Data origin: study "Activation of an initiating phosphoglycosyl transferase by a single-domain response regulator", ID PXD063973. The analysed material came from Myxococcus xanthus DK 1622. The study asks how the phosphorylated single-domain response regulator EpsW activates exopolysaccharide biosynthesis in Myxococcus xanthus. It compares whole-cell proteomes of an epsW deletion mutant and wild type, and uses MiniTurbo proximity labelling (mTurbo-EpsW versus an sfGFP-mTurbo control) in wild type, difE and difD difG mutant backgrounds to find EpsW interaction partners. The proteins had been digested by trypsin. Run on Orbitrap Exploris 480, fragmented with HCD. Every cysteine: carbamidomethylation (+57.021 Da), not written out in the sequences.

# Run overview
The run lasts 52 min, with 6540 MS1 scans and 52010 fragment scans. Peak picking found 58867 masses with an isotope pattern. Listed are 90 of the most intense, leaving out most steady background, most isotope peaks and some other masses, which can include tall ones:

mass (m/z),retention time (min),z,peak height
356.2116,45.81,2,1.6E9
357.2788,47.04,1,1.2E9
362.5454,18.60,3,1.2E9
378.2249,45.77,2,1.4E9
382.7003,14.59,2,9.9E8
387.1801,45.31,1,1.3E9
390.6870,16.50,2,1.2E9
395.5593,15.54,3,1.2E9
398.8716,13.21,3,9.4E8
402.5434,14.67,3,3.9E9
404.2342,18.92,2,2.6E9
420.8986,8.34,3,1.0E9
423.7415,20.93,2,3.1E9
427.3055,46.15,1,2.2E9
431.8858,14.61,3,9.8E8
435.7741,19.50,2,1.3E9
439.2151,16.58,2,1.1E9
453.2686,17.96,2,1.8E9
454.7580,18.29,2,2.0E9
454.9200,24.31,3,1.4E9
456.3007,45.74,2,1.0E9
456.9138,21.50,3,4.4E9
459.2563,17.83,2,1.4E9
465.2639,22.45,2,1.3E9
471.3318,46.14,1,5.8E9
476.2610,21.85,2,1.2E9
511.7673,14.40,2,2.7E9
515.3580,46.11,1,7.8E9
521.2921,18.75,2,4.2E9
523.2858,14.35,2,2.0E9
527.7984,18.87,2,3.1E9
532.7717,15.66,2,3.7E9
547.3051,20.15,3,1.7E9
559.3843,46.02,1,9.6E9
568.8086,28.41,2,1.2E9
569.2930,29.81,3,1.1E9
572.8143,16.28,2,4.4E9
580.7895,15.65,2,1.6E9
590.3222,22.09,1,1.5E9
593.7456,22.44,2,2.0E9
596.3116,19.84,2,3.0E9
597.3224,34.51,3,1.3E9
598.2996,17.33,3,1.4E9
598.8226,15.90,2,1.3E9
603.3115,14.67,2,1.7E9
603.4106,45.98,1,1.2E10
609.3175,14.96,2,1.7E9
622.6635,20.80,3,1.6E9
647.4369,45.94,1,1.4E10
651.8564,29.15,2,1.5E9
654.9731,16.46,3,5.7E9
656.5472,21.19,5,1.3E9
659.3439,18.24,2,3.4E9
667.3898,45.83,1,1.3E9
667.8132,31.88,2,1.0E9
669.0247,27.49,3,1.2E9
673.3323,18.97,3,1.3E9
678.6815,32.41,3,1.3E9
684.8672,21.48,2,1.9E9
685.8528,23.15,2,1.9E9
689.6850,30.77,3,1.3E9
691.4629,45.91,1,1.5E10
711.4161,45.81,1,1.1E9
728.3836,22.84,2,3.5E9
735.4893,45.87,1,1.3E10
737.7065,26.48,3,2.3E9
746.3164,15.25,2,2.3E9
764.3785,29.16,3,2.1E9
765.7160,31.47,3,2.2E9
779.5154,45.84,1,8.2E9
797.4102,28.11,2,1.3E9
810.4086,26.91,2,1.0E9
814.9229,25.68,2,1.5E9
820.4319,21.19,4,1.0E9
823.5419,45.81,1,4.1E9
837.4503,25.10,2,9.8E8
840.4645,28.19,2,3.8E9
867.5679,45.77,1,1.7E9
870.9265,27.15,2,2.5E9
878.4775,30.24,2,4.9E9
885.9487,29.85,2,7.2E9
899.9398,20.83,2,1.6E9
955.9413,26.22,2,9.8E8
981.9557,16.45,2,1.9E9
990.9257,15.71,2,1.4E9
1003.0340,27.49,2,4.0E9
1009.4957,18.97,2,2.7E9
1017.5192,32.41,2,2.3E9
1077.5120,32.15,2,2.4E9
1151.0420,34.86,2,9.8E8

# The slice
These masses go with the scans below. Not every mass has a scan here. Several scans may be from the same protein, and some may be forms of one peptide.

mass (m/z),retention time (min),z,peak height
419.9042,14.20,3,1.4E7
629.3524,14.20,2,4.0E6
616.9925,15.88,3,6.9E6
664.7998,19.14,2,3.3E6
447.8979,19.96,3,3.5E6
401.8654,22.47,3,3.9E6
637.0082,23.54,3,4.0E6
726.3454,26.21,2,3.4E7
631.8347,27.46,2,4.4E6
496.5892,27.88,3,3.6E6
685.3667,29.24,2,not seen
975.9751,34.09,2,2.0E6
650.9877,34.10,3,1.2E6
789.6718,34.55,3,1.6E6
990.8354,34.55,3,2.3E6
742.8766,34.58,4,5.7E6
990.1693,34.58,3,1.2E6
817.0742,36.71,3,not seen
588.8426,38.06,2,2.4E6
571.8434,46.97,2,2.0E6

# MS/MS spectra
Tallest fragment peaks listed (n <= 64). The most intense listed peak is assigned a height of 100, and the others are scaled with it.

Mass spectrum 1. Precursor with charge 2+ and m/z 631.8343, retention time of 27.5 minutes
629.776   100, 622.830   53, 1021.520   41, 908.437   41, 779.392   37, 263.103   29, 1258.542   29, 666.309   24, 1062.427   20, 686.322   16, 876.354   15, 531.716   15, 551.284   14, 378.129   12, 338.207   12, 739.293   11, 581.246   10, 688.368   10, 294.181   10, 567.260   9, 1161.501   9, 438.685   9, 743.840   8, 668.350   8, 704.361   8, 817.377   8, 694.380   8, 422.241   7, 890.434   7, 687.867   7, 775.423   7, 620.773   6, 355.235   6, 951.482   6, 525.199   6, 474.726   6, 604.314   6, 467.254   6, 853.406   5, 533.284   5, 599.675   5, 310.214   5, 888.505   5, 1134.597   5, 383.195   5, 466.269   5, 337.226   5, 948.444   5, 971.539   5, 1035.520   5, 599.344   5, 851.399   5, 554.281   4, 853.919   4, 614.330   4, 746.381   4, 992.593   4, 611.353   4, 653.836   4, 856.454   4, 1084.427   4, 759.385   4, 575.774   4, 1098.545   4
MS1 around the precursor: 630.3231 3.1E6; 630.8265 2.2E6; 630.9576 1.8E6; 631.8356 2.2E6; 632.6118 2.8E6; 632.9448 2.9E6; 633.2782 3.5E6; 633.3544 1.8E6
Proposed sequence: QLLELDEQFK
Assignment confidence: 99%
Annotated peaks: y2 = 294.181 | b3-H2O = 337.226 | b3-NH3 = 338.207 | b3 = 355.235 | y3 = 422.241 | b4-H2O = 466.269 | b4-NH3 = 467.254 | y4 = 551.284 | precursor-H2O^2 = 622.830 | y5 = 666.309 | b6-H2O = 694.380 | y6 = 779.392 | y7 = 908.437 | b8-H2O = 951.482 | y8 = 1021.520 | b9-H2O = 1098.545 | y9 = 1134.597
Further peaks fit a co-eluting peptide: FDFDIPVGEHGDNYDR, charge 3, m/z 632.61; its peaks: b2 = 263.103 | b4 = 525.199 | y7 = 876.354 | y9 = 1062.427 | y11 = 1258.542

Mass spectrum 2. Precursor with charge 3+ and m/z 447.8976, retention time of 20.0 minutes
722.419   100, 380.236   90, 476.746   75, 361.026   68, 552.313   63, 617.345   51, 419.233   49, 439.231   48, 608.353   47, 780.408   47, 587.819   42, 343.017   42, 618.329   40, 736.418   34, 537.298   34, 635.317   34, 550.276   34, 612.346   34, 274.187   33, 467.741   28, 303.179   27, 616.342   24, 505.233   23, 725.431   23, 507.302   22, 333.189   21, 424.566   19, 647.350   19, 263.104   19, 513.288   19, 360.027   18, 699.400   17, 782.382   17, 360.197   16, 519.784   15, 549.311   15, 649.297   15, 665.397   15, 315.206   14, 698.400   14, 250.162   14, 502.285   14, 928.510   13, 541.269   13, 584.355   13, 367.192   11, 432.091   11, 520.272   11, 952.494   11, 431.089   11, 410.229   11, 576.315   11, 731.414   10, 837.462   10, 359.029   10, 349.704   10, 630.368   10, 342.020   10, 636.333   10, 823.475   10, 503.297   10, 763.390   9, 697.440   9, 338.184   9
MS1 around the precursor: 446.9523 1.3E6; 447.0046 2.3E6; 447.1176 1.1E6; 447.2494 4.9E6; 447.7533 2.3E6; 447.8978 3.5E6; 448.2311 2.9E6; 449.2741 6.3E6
Proposed sequence: ELFDTQTGFKR
Assignment confidence: 99%
Annotated peaks: y6-NH3^2 = 360.197 | y9^3 = 367.192 | y7-H2O^2 = 410.229 | y7^2 = 419.233 | y8-H2O^2 = 467.741 | y8^2 = 476.746 | b4 = 505.233 | y4 = 507.302 | y9-H2O^2 = 541.269 | y9^2 = 550.276 | y5 = 608.353 | y6 = 736.418 | y7 = 837.462 | y8 = 952.494

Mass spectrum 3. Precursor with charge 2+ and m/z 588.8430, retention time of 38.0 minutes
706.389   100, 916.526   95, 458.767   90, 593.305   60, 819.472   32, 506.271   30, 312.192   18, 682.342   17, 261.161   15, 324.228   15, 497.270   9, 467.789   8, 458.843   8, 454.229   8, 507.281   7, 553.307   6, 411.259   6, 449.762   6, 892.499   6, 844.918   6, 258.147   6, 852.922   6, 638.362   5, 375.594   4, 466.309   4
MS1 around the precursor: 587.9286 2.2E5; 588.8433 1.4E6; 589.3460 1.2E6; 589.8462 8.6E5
Proposed sequence: LFPLLSPFSR
Assignment confidence: 99%
Annotated peaks: b2 = 261.161 | internal PLL = 324.228 | internal PLLS = 411.259 | y8-H2O^2 = 449.762 | y8^2 = 458.767 | y4 = 506.271 | y5 = 593.305 | y6 = 706.389 | y7 = 819.472 | y8 = 916.526

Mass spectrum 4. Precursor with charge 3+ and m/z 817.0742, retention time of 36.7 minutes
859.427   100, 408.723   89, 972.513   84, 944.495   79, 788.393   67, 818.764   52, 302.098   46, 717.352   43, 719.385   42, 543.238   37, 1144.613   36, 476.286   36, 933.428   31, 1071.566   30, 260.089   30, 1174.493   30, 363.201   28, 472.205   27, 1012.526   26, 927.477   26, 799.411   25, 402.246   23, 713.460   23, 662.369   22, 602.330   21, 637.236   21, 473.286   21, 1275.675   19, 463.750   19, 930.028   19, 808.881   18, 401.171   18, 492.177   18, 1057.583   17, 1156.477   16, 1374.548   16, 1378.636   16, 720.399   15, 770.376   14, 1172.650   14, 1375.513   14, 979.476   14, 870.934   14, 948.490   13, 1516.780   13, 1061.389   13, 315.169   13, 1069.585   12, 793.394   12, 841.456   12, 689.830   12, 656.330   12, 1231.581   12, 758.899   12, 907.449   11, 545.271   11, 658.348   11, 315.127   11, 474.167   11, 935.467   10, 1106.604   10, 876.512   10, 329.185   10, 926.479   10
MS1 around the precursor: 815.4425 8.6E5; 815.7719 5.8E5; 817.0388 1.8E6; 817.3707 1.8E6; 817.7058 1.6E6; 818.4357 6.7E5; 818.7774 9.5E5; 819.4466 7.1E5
Proposed sequence: DGEVAAINYPSNFVLAADEAGLGR
Assignment confidence: 99%
Annotated peaks: b3 = 302.098 | b4 = 401.171 | y4 = 402.246 | b5 = 472.205 | y5 = 473.286 | b6 = 543.238 | internal PSNFV = 545.271 | y6 = 602.330 | b7 = 656.330 | y13-NH3^2 = 658.348 | y7 = 717.352 | y15^2 = 758.899 | b8 = 770.376 | y8 = 788.393 | y9 = 859.427 | b9 = 933.428 | y10 = 972.513 | y11 = 1071.566 | b12 = 1231.581 | b13 = 1378.636 | y15 = 1516.780
Further peaks fit a co-eluting peptide: GSDMTYGEYGLMSLQPGWITSR, charge 3, m/z 817.04; its peaks: b3 = 260.089 | y3 = 363.201 | y4 = 476.286 | b5 = 492.177 | y5 = 662.369 | y6 = 719.385 | y8 = 944.495 | y9 = 1057.583 | b10 = 1061.389 | y10 = 1144.613

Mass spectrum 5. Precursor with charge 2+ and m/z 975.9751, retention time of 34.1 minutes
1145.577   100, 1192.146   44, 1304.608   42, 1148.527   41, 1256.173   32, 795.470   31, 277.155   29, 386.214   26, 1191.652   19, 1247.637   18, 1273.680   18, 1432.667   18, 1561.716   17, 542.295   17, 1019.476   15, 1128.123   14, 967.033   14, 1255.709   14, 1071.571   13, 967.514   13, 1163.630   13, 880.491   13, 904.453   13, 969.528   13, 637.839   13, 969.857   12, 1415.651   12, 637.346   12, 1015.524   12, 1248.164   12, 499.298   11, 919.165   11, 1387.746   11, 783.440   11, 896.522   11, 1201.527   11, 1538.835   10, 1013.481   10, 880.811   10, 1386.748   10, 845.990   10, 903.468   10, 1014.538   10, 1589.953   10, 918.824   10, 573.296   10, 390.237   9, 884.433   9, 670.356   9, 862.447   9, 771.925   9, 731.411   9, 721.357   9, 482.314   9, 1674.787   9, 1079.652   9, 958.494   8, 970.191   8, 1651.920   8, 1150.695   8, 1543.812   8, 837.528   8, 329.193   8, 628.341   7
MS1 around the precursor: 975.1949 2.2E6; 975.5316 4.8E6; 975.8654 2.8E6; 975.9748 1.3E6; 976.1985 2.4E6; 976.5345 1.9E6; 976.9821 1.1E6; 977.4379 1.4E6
Proposed sequence: YLLEQGVEDFEELGPGR
Assignment confidence: 99%
Annotated peaks: b2 = 277.155 | y3 = 329.193 | y4 = 386.214 | b3 = 390.237 | y5 = 499.298 | y6 = 628.341 | y8 = 904.453 | y9 = 1019.476 | y10 = 1148.527 | y12 = 1304.608 | y13-NH3 = 1415.651 | y13 = 1432.667 | y14 = 1561.716 | y15 = 1674.787

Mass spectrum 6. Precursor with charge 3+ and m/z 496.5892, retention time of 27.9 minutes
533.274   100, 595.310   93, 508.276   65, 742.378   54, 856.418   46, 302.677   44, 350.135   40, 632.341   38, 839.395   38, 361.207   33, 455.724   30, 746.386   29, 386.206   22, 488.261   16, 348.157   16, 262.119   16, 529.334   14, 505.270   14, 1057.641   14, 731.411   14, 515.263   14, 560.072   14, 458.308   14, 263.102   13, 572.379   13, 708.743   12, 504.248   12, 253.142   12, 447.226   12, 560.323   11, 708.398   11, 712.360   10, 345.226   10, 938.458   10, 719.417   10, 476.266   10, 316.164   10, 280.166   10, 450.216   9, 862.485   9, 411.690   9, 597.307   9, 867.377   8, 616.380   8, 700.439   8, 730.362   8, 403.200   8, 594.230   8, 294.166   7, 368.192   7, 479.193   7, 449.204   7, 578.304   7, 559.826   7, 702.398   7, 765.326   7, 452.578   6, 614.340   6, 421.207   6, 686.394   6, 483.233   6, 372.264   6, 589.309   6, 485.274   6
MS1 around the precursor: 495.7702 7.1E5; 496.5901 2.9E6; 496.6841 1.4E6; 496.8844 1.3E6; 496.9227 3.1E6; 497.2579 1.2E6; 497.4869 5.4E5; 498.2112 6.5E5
Proposed sequence: GKAEFVNFSFDVK
Assignment confidence: 99%
Annotated peaks: internal NF = 262.119 | internal FD = 263.102 | internal AEF = 348.157 | internal SFD = 350.135 | y3 = 361.207 | b4-H2O = 368.192 | b4 = 386.206 | b8^2 = 447.226 | internal SFDV = 449.204 | y4 = 508.276 | b5-H2O = 515.263 | b5 = 533.274 | y5 = 595.310 | b6-H2O = 614.340 | b6 = 632.341 | y6 = 742.378 | b7 = 746.386 | y7-NH3 = 839.395 | y7 = 856.418 | y8-NH3 = 938.458

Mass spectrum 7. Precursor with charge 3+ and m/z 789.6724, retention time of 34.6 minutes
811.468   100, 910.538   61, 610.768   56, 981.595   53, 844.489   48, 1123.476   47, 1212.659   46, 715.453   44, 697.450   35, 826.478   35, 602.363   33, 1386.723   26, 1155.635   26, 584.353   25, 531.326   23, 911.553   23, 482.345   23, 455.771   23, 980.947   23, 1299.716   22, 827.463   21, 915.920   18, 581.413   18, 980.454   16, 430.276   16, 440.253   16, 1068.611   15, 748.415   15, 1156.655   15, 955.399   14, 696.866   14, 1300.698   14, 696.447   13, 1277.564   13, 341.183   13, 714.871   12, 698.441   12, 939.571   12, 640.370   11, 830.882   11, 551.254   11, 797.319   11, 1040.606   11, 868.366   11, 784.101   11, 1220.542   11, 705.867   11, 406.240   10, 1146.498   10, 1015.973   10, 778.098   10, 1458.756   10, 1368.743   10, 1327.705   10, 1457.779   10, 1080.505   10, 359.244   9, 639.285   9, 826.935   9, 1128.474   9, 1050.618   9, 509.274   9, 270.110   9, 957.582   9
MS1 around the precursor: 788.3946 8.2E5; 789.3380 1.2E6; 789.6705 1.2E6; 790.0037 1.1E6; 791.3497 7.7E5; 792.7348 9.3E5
Proposed sequence: unidentified

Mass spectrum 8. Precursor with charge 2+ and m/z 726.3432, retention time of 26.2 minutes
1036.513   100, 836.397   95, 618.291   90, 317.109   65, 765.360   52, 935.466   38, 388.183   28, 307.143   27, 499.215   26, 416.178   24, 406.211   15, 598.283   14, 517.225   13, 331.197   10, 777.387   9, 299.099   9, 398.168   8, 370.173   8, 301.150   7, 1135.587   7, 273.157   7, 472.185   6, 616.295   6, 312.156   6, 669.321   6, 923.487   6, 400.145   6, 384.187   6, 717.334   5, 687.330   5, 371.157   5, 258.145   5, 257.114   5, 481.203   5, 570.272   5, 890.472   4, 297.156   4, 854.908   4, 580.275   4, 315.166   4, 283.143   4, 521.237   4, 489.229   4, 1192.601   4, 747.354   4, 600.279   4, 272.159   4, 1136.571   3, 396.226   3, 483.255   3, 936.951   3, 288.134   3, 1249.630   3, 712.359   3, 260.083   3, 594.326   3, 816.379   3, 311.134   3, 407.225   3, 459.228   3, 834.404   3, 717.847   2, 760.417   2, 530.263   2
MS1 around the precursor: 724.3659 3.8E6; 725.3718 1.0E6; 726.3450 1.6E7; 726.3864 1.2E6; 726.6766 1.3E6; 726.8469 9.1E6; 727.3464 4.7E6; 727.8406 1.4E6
Proposed sequence: DSGGVTVAFPDVCK
Assignment confidence: 99%
Annotated peaks: internal GVT = 258.145 | internal TVA = 272.159 | b4-H2O = 299.099 | internal SGGV = 301.150 | y2 = 307.143 | internal PDV = 312.156 | internal GGVT = 315.166 | b4 = 317.109 | a5 = 388.183 | b5-H2O = 398.168 | y3 = 406.211 | b5 = 416.178 | y8-H2O^2 = 459.228 | internal PDVC = 472.185 | a6 = 489.229 | b6-H2O = 499.215 | b6 = 517.225 | y4 = 521.237 | b7-H2O = 598.283 | y5-H2O = 600.279 | b7 = 616.295 | y5 = 618.291 | b8-H2O = 669.321 | b8 = 687.330 | precursor-H2O^2 = 717.334 | y6-H2O = 747.354 | y6 = 765.360 | b9 = 834.404 | y7 = 836.397 | y8 = 935.466 | y9 = 1036.513 | y10 = 1135.587 | y11 = 1192.601 | y12 = 1249.630

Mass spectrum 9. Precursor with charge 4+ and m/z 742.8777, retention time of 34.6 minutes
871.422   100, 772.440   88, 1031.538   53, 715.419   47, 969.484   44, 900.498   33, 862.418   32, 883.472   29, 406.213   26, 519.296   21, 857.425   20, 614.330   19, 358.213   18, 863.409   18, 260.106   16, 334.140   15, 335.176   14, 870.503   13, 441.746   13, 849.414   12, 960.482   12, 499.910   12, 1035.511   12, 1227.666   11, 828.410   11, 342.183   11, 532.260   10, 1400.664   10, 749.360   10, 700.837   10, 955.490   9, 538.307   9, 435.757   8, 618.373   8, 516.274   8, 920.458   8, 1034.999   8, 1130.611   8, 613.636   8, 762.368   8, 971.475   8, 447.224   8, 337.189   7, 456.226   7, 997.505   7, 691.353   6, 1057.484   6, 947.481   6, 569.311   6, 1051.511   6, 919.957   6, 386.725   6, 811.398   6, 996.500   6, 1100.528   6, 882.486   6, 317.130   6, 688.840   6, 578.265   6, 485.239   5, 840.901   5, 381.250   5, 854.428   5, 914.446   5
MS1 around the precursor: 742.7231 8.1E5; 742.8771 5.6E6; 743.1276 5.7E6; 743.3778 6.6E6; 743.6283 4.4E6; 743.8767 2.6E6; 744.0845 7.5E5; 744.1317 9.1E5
Proposed sequence: AFDLMLHNDKNTPPFPVMQGPVIAMGK
Assignment confidence: 99%
Annotated peaks: internal MQ = 260.106 | internal MQG = 317.130 | b3 = 334.140 | y3 = 335.176 | internal PPF = 342.183 | y7^2 = 358.213 | internal PVIA = 381.250 | y8^2 = 386.725 | y4 = 406.213 | b4 = 447.224 | internal PVMQ = 456.226 | b13^3 = 499.910 | y10^2 = 516.274 | y5 = 519.296 | b14^3 = 532.260 | internal PPFPV = 538.307 | internal PVIAMG = 569.311 | b5 = 578.265 | b16^3 = 613.636 | y12^2 = 614.330 | b6 = 691.353 | b12^2 = 700.837 | y7 = 715.419 | b13^2 = 749.360 | y8 = 772.440 | b7 = 828.410 | b15-H2O^2 = 862.418 | b15^2 = 871.422 | y9-NH3 = 883.472 | y9 = 900.498 | b16^2 = 919.957 | b16^2 13C = 920.458 | b17-H2O^2 = 960.482 | b17^2 = 969.484 | y10 = 1031.538 | b18^2 = 1034.999 | b9 = 1057.484 | y11 = 1130.611 | y12 = 1227.666 | b12 = 1400.664

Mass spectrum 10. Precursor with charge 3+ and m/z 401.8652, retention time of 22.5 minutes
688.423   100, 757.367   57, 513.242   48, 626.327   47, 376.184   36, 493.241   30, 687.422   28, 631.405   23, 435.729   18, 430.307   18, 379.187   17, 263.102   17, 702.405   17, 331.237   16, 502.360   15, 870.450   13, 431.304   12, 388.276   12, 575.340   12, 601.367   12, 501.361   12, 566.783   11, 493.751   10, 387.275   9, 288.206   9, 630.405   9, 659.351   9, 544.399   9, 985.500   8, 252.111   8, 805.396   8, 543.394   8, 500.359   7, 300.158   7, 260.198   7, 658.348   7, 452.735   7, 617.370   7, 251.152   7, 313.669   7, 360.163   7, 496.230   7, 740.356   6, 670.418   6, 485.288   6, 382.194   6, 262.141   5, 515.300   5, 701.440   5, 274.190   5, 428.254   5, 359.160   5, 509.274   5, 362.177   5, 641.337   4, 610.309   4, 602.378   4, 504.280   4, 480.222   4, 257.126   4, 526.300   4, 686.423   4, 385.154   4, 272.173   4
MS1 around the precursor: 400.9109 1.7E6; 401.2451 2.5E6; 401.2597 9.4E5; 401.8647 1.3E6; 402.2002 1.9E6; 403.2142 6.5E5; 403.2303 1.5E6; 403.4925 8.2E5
Proposed sequence: AFDLMLHNDK
Assignment confidence: 99%
Annotated peaks: y4^2 = 257.126 | y2 = 262.141 | y5^2 = 313.669 | y3-NH3 = 359.160 | internal DLM = 360.163 | y3 = 376.184 | y6^2 = 379.187 | internal MLH = 382.194 | y7^2 = 435.729 | internal LHND = 480.222 | y8^2 = 493.241 | y4 = 513.242 | y9^2 = 566.783 | y5 = 626.327 | y6 = 757.367 | y7 = 870.450

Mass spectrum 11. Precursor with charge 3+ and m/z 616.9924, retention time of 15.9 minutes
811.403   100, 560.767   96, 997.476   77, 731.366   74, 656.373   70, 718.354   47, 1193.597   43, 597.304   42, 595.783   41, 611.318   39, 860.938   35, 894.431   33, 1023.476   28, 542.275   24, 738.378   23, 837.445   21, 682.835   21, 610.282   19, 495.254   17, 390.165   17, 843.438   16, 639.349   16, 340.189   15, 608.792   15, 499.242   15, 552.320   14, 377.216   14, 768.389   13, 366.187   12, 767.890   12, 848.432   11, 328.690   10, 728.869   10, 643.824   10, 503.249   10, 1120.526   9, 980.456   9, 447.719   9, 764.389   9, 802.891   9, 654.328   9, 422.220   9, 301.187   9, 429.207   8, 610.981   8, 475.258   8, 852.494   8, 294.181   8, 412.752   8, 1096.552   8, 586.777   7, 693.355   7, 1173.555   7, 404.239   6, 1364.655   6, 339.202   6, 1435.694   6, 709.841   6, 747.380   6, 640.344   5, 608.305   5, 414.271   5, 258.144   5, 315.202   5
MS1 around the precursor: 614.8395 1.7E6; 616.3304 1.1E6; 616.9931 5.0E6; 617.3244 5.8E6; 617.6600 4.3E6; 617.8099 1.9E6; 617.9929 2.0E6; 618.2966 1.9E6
Proposed sequence: KVSVAGNPVCVKDSNFK
Assignment confidence: 99%
Annotated peaks: internal SVA = 258.144 | y2 = 294.181 | b3 = 315.202 | b7^2 = 328.690 | b8^2 = 377.216 | b4 = 414.271 | y4 = 495.254 | y8^2 = 499.242 | y10^2 = 597.304 | y5 = 610.282 | precursor-NH3^3 = 611.318 | b7-NH3 = 639.349 | y11^2 = 654.328 | b7 = 656.373 | y12^2 = 682.835 | y13-NH3^2 = 709.841 | y13^2 = 718.354 | y6 = 738.378 | y14^2 = 767.890 | y14^2 13C = 768.389 | y15-NH3^2 = 802.891 | y15^2 = 811.403 | y7 = 837.445 | b9 = 852.494 | y16^2 = 860.938 | y8-NH3 = 980.456 | y8 = 997.476 | y9 = 1096.552 | y10 = 1193.597 | y12 = 1364.655 | y13 = 1435.694
Further peaks fit a co-eluting peptide: LPEYPQETTR, charge 2, m/z 617.31; its peaks: b3 = 340.189 | b4 = 503.249 | y6 = 731.366 | y7 = 894.431 | y8 = 1023.476 | y9 = 1120.526

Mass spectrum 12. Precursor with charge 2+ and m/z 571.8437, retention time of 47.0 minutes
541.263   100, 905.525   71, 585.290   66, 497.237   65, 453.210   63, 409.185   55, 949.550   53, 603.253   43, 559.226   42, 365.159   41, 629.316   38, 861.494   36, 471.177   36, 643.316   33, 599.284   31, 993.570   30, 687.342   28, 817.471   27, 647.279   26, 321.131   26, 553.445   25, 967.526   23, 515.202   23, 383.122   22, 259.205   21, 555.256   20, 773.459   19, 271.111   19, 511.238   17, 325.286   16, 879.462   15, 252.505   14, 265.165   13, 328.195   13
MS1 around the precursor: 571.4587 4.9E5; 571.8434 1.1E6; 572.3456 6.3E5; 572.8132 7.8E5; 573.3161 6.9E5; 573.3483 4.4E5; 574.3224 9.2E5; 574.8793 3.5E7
Proposed sequence: not identified

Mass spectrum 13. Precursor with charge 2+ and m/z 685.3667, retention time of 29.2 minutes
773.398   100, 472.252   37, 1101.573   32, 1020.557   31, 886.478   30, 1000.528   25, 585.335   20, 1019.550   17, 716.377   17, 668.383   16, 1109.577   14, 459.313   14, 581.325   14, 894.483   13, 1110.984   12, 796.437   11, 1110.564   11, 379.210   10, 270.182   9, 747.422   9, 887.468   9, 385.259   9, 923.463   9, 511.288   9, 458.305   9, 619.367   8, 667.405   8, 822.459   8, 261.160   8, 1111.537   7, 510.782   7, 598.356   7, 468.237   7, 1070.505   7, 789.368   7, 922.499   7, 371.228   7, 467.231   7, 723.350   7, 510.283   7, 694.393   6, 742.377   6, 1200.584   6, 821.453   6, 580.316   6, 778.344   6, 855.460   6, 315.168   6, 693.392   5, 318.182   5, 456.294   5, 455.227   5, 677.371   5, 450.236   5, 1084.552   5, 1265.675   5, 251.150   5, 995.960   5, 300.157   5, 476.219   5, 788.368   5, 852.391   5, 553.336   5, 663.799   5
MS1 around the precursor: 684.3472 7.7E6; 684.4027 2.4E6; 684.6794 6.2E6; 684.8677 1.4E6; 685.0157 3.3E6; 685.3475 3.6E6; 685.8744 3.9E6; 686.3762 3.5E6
Proposed sequence: FLSQFQYAPLR
Assignment confidence: 90%
Annotated peaks: b2 = 261.160 | y3 = 385.259 | y4 = 456.294 | y5 = 619.367 | y6 = 747.422 | y7 = 894.483 | y9 = 1109.577
Further peaks fit a co-eluting peptide: MDKTPGGTPFPTQLLYER, charge 3, m/z 684.35; its peaks: b4 = 476.219 | y5 = 693.392 | b8 = 788.368 | y6 = 821.453 | y7 = 922.499 | y8 = 1019.550

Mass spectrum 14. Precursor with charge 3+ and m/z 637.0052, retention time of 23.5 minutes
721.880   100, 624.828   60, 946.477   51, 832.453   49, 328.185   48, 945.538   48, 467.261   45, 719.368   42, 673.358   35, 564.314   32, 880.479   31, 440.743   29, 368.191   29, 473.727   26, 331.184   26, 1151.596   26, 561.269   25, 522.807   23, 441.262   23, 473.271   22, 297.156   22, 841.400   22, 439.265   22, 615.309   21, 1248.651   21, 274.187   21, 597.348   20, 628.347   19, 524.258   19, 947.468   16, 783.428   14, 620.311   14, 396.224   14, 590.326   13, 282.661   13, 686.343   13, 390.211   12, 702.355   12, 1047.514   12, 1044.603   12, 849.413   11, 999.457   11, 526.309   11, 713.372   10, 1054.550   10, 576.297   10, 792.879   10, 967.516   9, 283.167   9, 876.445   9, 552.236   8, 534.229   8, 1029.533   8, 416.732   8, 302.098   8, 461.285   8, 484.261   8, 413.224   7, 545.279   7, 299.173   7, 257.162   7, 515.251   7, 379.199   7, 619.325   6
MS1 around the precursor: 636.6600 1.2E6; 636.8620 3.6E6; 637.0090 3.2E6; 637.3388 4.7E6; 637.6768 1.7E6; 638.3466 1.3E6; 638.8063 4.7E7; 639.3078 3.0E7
Proposed sequence: APAQVPPPPSSPWALHTR
Assignment confidence: 99%
Annotated peaks: internal PAQ = 297.156 | y5^2 = 299.173 | b4 = 368.191 | internal PPPS = 379.199 | internal PAQV = 396.224 | y3 = 413.224 | a5 = 439.265 | y7^2 = 440.743 | b5 = 467.261 | y8^2 = 484.261 | y4 = 526.309 | b6 = 564.314 | y10^2 = 576.297 | y5 = 597.348 | y11^2 = 624.828 | y12^2 = 673.358 | y13-NH3^2 = 713.372 | y13^2 = 721.880 | y6 = 783.428 | y7 = 880.479 | y8 = 967.516 | b11 = 1029.533 | y9 = 1054.550 | y10 = 1151.596 | y11 = 1248.651
Further peaks fit a co-eluting peptide: DLVLLEETKGR, charge 2, m/z 636.86; its peaks: b3 = 328.185 | y4 = 461.285 | y5 = 590.326 | y6 = 719.368 | y7 = 832.453 | y8 = 945.538 | y9 = 1044.603

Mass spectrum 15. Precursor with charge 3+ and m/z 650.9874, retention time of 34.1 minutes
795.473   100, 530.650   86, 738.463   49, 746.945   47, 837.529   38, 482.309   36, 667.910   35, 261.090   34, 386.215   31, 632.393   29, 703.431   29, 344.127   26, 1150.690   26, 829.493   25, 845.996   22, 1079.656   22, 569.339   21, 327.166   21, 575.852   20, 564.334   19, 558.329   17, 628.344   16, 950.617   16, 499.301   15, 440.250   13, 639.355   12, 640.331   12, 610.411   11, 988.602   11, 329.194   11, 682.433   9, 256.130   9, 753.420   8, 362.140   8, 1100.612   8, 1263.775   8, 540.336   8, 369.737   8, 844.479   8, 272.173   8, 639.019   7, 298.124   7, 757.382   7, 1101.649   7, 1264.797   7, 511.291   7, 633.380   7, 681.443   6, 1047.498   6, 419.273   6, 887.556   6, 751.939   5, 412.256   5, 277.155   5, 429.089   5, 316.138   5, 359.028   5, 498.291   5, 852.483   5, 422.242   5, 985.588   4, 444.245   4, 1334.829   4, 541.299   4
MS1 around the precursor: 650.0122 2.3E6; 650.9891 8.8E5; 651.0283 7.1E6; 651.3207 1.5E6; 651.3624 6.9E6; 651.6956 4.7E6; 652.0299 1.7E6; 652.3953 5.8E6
Same neutral mass as scan 5, in a different charge state and at about the same time. Shared peaks include that scan's b2, y3, y4, y5 and y6.
Proposed sequence: YLLEQGVEDFEELGPGR
Assignment confidence: 90%
Annotated peaks: b2 = 277.155 | y3 = 329.194 | y4 = 386.215 | y5 = 499.301 | y6 = 628.344 | y7 = 757.382 | b9 = 1047.498
Further peaks fit a co-eluting peptide: EMTPSAALAEIVGAKPLPR, charge 3, m/z 651.03; its peaks: b2 = 261.090 | y2 = 272.173 | b3 = 362.140 | y4 = 482.309 | y6 = 681.443 | y7 = 738.463 | y8 = 837.529 | y9 = 950.617 | y10 = 1079.656 | y11 = 1150.690 | y12 = 1263.775

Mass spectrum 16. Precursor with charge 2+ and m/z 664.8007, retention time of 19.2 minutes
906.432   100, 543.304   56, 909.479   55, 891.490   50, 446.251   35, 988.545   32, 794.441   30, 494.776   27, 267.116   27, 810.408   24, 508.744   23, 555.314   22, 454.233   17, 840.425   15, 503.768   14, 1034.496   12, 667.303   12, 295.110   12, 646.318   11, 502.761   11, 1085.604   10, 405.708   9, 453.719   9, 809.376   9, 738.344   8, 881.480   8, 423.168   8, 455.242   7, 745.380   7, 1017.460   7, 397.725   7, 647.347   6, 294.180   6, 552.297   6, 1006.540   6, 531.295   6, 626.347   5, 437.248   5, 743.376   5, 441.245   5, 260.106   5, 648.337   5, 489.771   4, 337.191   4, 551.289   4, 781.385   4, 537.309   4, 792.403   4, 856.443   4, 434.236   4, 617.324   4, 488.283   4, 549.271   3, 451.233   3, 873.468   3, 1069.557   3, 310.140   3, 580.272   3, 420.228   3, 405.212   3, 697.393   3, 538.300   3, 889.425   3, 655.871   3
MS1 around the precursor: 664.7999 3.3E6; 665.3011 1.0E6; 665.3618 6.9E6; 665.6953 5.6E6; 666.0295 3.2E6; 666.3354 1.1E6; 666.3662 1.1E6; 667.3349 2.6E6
Proposed sequence: YMQPAASEFER
Assignment confidence: 99%
Annotated peaks: a2 = 267.116 | b2 = 295.110 | b3 = 423.168 | y3 = 451.233 | y8^2 = 453.719 | y9-H2O^2 = 508.744 | y4 = 580.272 | y5 = 667.303 | y6 = 738.344 | y7 = 809.376 | y8 = 906.432 | y9-NH3 = 1017.460 | y9 = 1034.496
Further peaks fit a co-eluting peptide: KHASLTGDVPPPPAAPPDVK, charge 3, m/z 665.36; its peaks: y5 = 555.314 | y6 = 626.347 | y8 = 794.441 | b8 = 810.408 | y9 = 891.490 | b9 = 909.479 | y10 = 988.545 | y11 = 1085.604

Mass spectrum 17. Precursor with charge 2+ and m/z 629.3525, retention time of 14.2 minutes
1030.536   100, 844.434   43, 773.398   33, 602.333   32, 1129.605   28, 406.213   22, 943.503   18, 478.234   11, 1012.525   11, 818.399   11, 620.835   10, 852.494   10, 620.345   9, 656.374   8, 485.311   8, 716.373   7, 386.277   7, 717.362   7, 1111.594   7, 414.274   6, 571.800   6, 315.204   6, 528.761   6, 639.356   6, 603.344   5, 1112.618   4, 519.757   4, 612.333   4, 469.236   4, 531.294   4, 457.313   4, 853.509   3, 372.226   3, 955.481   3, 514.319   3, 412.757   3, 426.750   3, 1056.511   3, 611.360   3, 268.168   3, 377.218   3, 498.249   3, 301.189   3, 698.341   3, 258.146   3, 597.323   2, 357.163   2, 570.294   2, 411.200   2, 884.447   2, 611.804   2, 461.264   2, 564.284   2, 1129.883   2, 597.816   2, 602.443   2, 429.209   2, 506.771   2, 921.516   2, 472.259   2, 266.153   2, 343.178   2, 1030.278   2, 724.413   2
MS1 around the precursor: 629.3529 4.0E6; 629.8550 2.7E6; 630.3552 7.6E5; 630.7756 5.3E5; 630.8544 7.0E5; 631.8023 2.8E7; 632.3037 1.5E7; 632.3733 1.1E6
Compared with scan 11, the neutral mass is about 591.26 Da lighter. Shared peaks include scan 11's b3, b4, b7, b8^2 and b9. Shifted by that mass, divided by the ion's charge: that scan's y8 to 406.213 (y3 here), y10 to 602.333 (y5 here), y12 to 773.398 (y7 here), y13 to 844.434 (y8 here), y14^2 to 472.259 (y9^2 here).
Proposed sequence: KVSVAGNPVCVK
Assignment confidence: 99%
Annotated peaks: internal SVA = 258.146 | b3 = 315.204 | internal PVC = 357.163 | b8^2 = 377.218 | a4 = 386.277 | y3 = 406.213 | b4 = 414.274 | b9^2 = 426.750 | a5 = 457.313 | y9^2 = 472.259 | b5 = 485.311 | b10-NH3^2 = 498.249 | b10^2 = 506.771 | y5 = 602.333 | precursor-H2O^2 = 620.345 | precursor-NH3^2 = 620.835 | b7 = 656.374 | y6 = 716.373 | y7 = 773.398 | y8 = 844.434 | b9 = 852.494 | y9 = 943.503 | b10 = 1012.525 | y10 = 1030.536 | b11 = 1111.594 | y11 = 1129.605

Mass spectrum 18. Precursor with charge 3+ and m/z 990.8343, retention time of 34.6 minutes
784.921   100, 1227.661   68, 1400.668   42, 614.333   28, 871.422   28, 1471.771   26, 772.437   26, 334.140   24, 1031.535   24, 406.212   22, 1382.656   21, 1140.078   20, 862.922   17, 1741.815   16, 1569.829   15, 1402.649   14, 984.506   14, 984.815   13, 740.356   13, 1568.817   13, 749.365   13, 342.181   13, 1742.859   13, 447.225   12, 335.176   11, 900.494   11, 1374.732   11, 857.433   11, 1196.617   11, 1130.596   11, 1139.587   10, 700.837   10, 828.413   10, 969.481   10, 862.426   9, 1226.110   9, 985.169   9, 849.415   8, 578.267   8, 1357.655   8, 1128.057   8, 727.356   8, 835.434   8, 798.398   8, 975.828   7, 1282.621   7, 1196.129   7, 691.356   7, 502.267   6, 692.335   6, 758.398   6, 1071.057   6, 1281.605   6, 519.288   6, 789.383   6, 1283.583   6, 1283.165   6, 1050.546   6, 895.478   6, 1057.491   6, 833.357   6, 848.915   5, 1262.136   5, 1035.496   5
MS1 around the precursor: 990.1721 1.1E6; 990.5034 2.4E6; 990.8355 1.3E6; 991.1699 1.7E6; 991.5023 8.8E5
Proposed sequence: AFDLMLHNDKNTPPFPVMQGPVIAMGK via the M+2 peak
Assignment confidence: 99%
Annotated peaks: b3 = 334.140 | y3 = 335.176 | internal PPF = 342.181 | y4 = 406.212 | b4 = 447.225 | y5-NH3 = 502.267 | y5 = 519.288 | b5 = 578.267 | y12^2 = 614.333 | b6 = 691.356 | b12-NH3^2 = 692.335 | b12^2 = 700.837 | b13-H2O^2 = 740.356 | b13^2 = 749.365 | y8 = 772.437 | y15^2 = 784.921 | b14-NH3^2 = 789.383 | b7 = 828.413 | y16^2 = 835.434 | b15-H2O^2 = 862.426 | b15-NH3^2 = 862.922 | b15^2 = 871.422 | y9 = 900.494 | b17^2 = 969.481 | precursor-NH3^3 = 984.506 | y10 = 1031.535 | b9 = 1057.491 | y20^2 = 1071.057 | y11 = 1130.596 | y21^2 = 1139.587 | y22^2 = 1196.129 | y12 = 1227.661 | b11-H2O = 1281.605 | y13 = 1374.732 | b12-H2O = 1382.656 | b12 = 1400.668 | y14 = 1471.771 | y15 = 1568.817 | y15 13C = 1569.829 | b15 = 1741.815

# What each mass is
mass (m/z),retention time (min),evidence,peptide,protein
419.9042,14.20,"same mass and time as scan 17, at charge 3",KVSVAGNPVCVK,Uncharacterized protein (Q1CWH7)
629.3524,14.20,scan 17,KVSVAGNPVCVK,Uncharacterized protein (Q1CWH7)
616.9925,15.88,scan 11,KVSVAGNPVCVKDSNFK,Uncharacterized protein (Q1CWH7)
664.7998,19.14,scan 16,YMQPAASEFER,fabD
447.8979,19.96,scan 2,ELFDTQTGFKR,fabD
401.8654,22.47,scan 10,AFDLMLHNDK,Uncharacterized protein (Q1CWH7)
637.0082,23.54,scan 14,APAQVPPPPSSPWALHTR,fabD
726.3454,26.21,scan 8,DSGGVTVAFPDVCK,Uncharacterized protein (Q1CWH7)
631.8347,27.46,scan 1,QLLELDEQFK,fabD
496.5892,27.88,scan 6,GKAEFVNFSFDVK,Uncharacterized protein (Q1CWH7)
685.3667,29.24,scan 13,FLSQFQYAPLR,fabD
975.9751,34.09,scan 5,YLLEQGVEDFEELGPGR,fabD
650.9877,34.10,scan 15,YLLEQGVEDFEELGPGR,fabD
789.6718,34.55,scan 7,no label,-
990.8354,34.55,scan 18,AFDLMLHNDKNTPPFPVMQGPVIAMGK via the M+2 peak,Uncharacterized protein (Q1CWH7)
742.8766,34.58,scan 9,AFDLMLHNDKNTPPFPVMQGPVIAMGK,Uncharacterized protein (Q1CWH7)
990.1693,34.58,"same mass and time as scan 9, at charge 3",AFDLMLHNDKNTPPFPVMQGPVIAMGK,Uncharacterized protein (Q1CWH7)
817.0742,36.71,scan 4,DGEVAAINYPSNFVLAADEAGLGR,fabD
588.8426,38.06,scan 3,LFPLLSPFSR,fabD
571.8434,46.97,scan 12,no label,-

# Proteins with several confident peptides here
- Scans 1, 2, 3, 4, 5, 13, 14, 15 and 16: 8 peptides of [acyl-carrier-protein] S-malonyltransferase (fabD, Q1D5F1). These scans cover residues 32-52, 166-189, 305-314, 336-353, 556-577 and 614-630 of its 657 residues.
- Scans 6, 8, 9, 10, 11, 17 and 18: 6 peptides of Uncharacterized protein (MXAN_7133, Q1CWH7). These scans cover residues 30-43, 70-86, 107-119 and 128-154 of its 168 residues.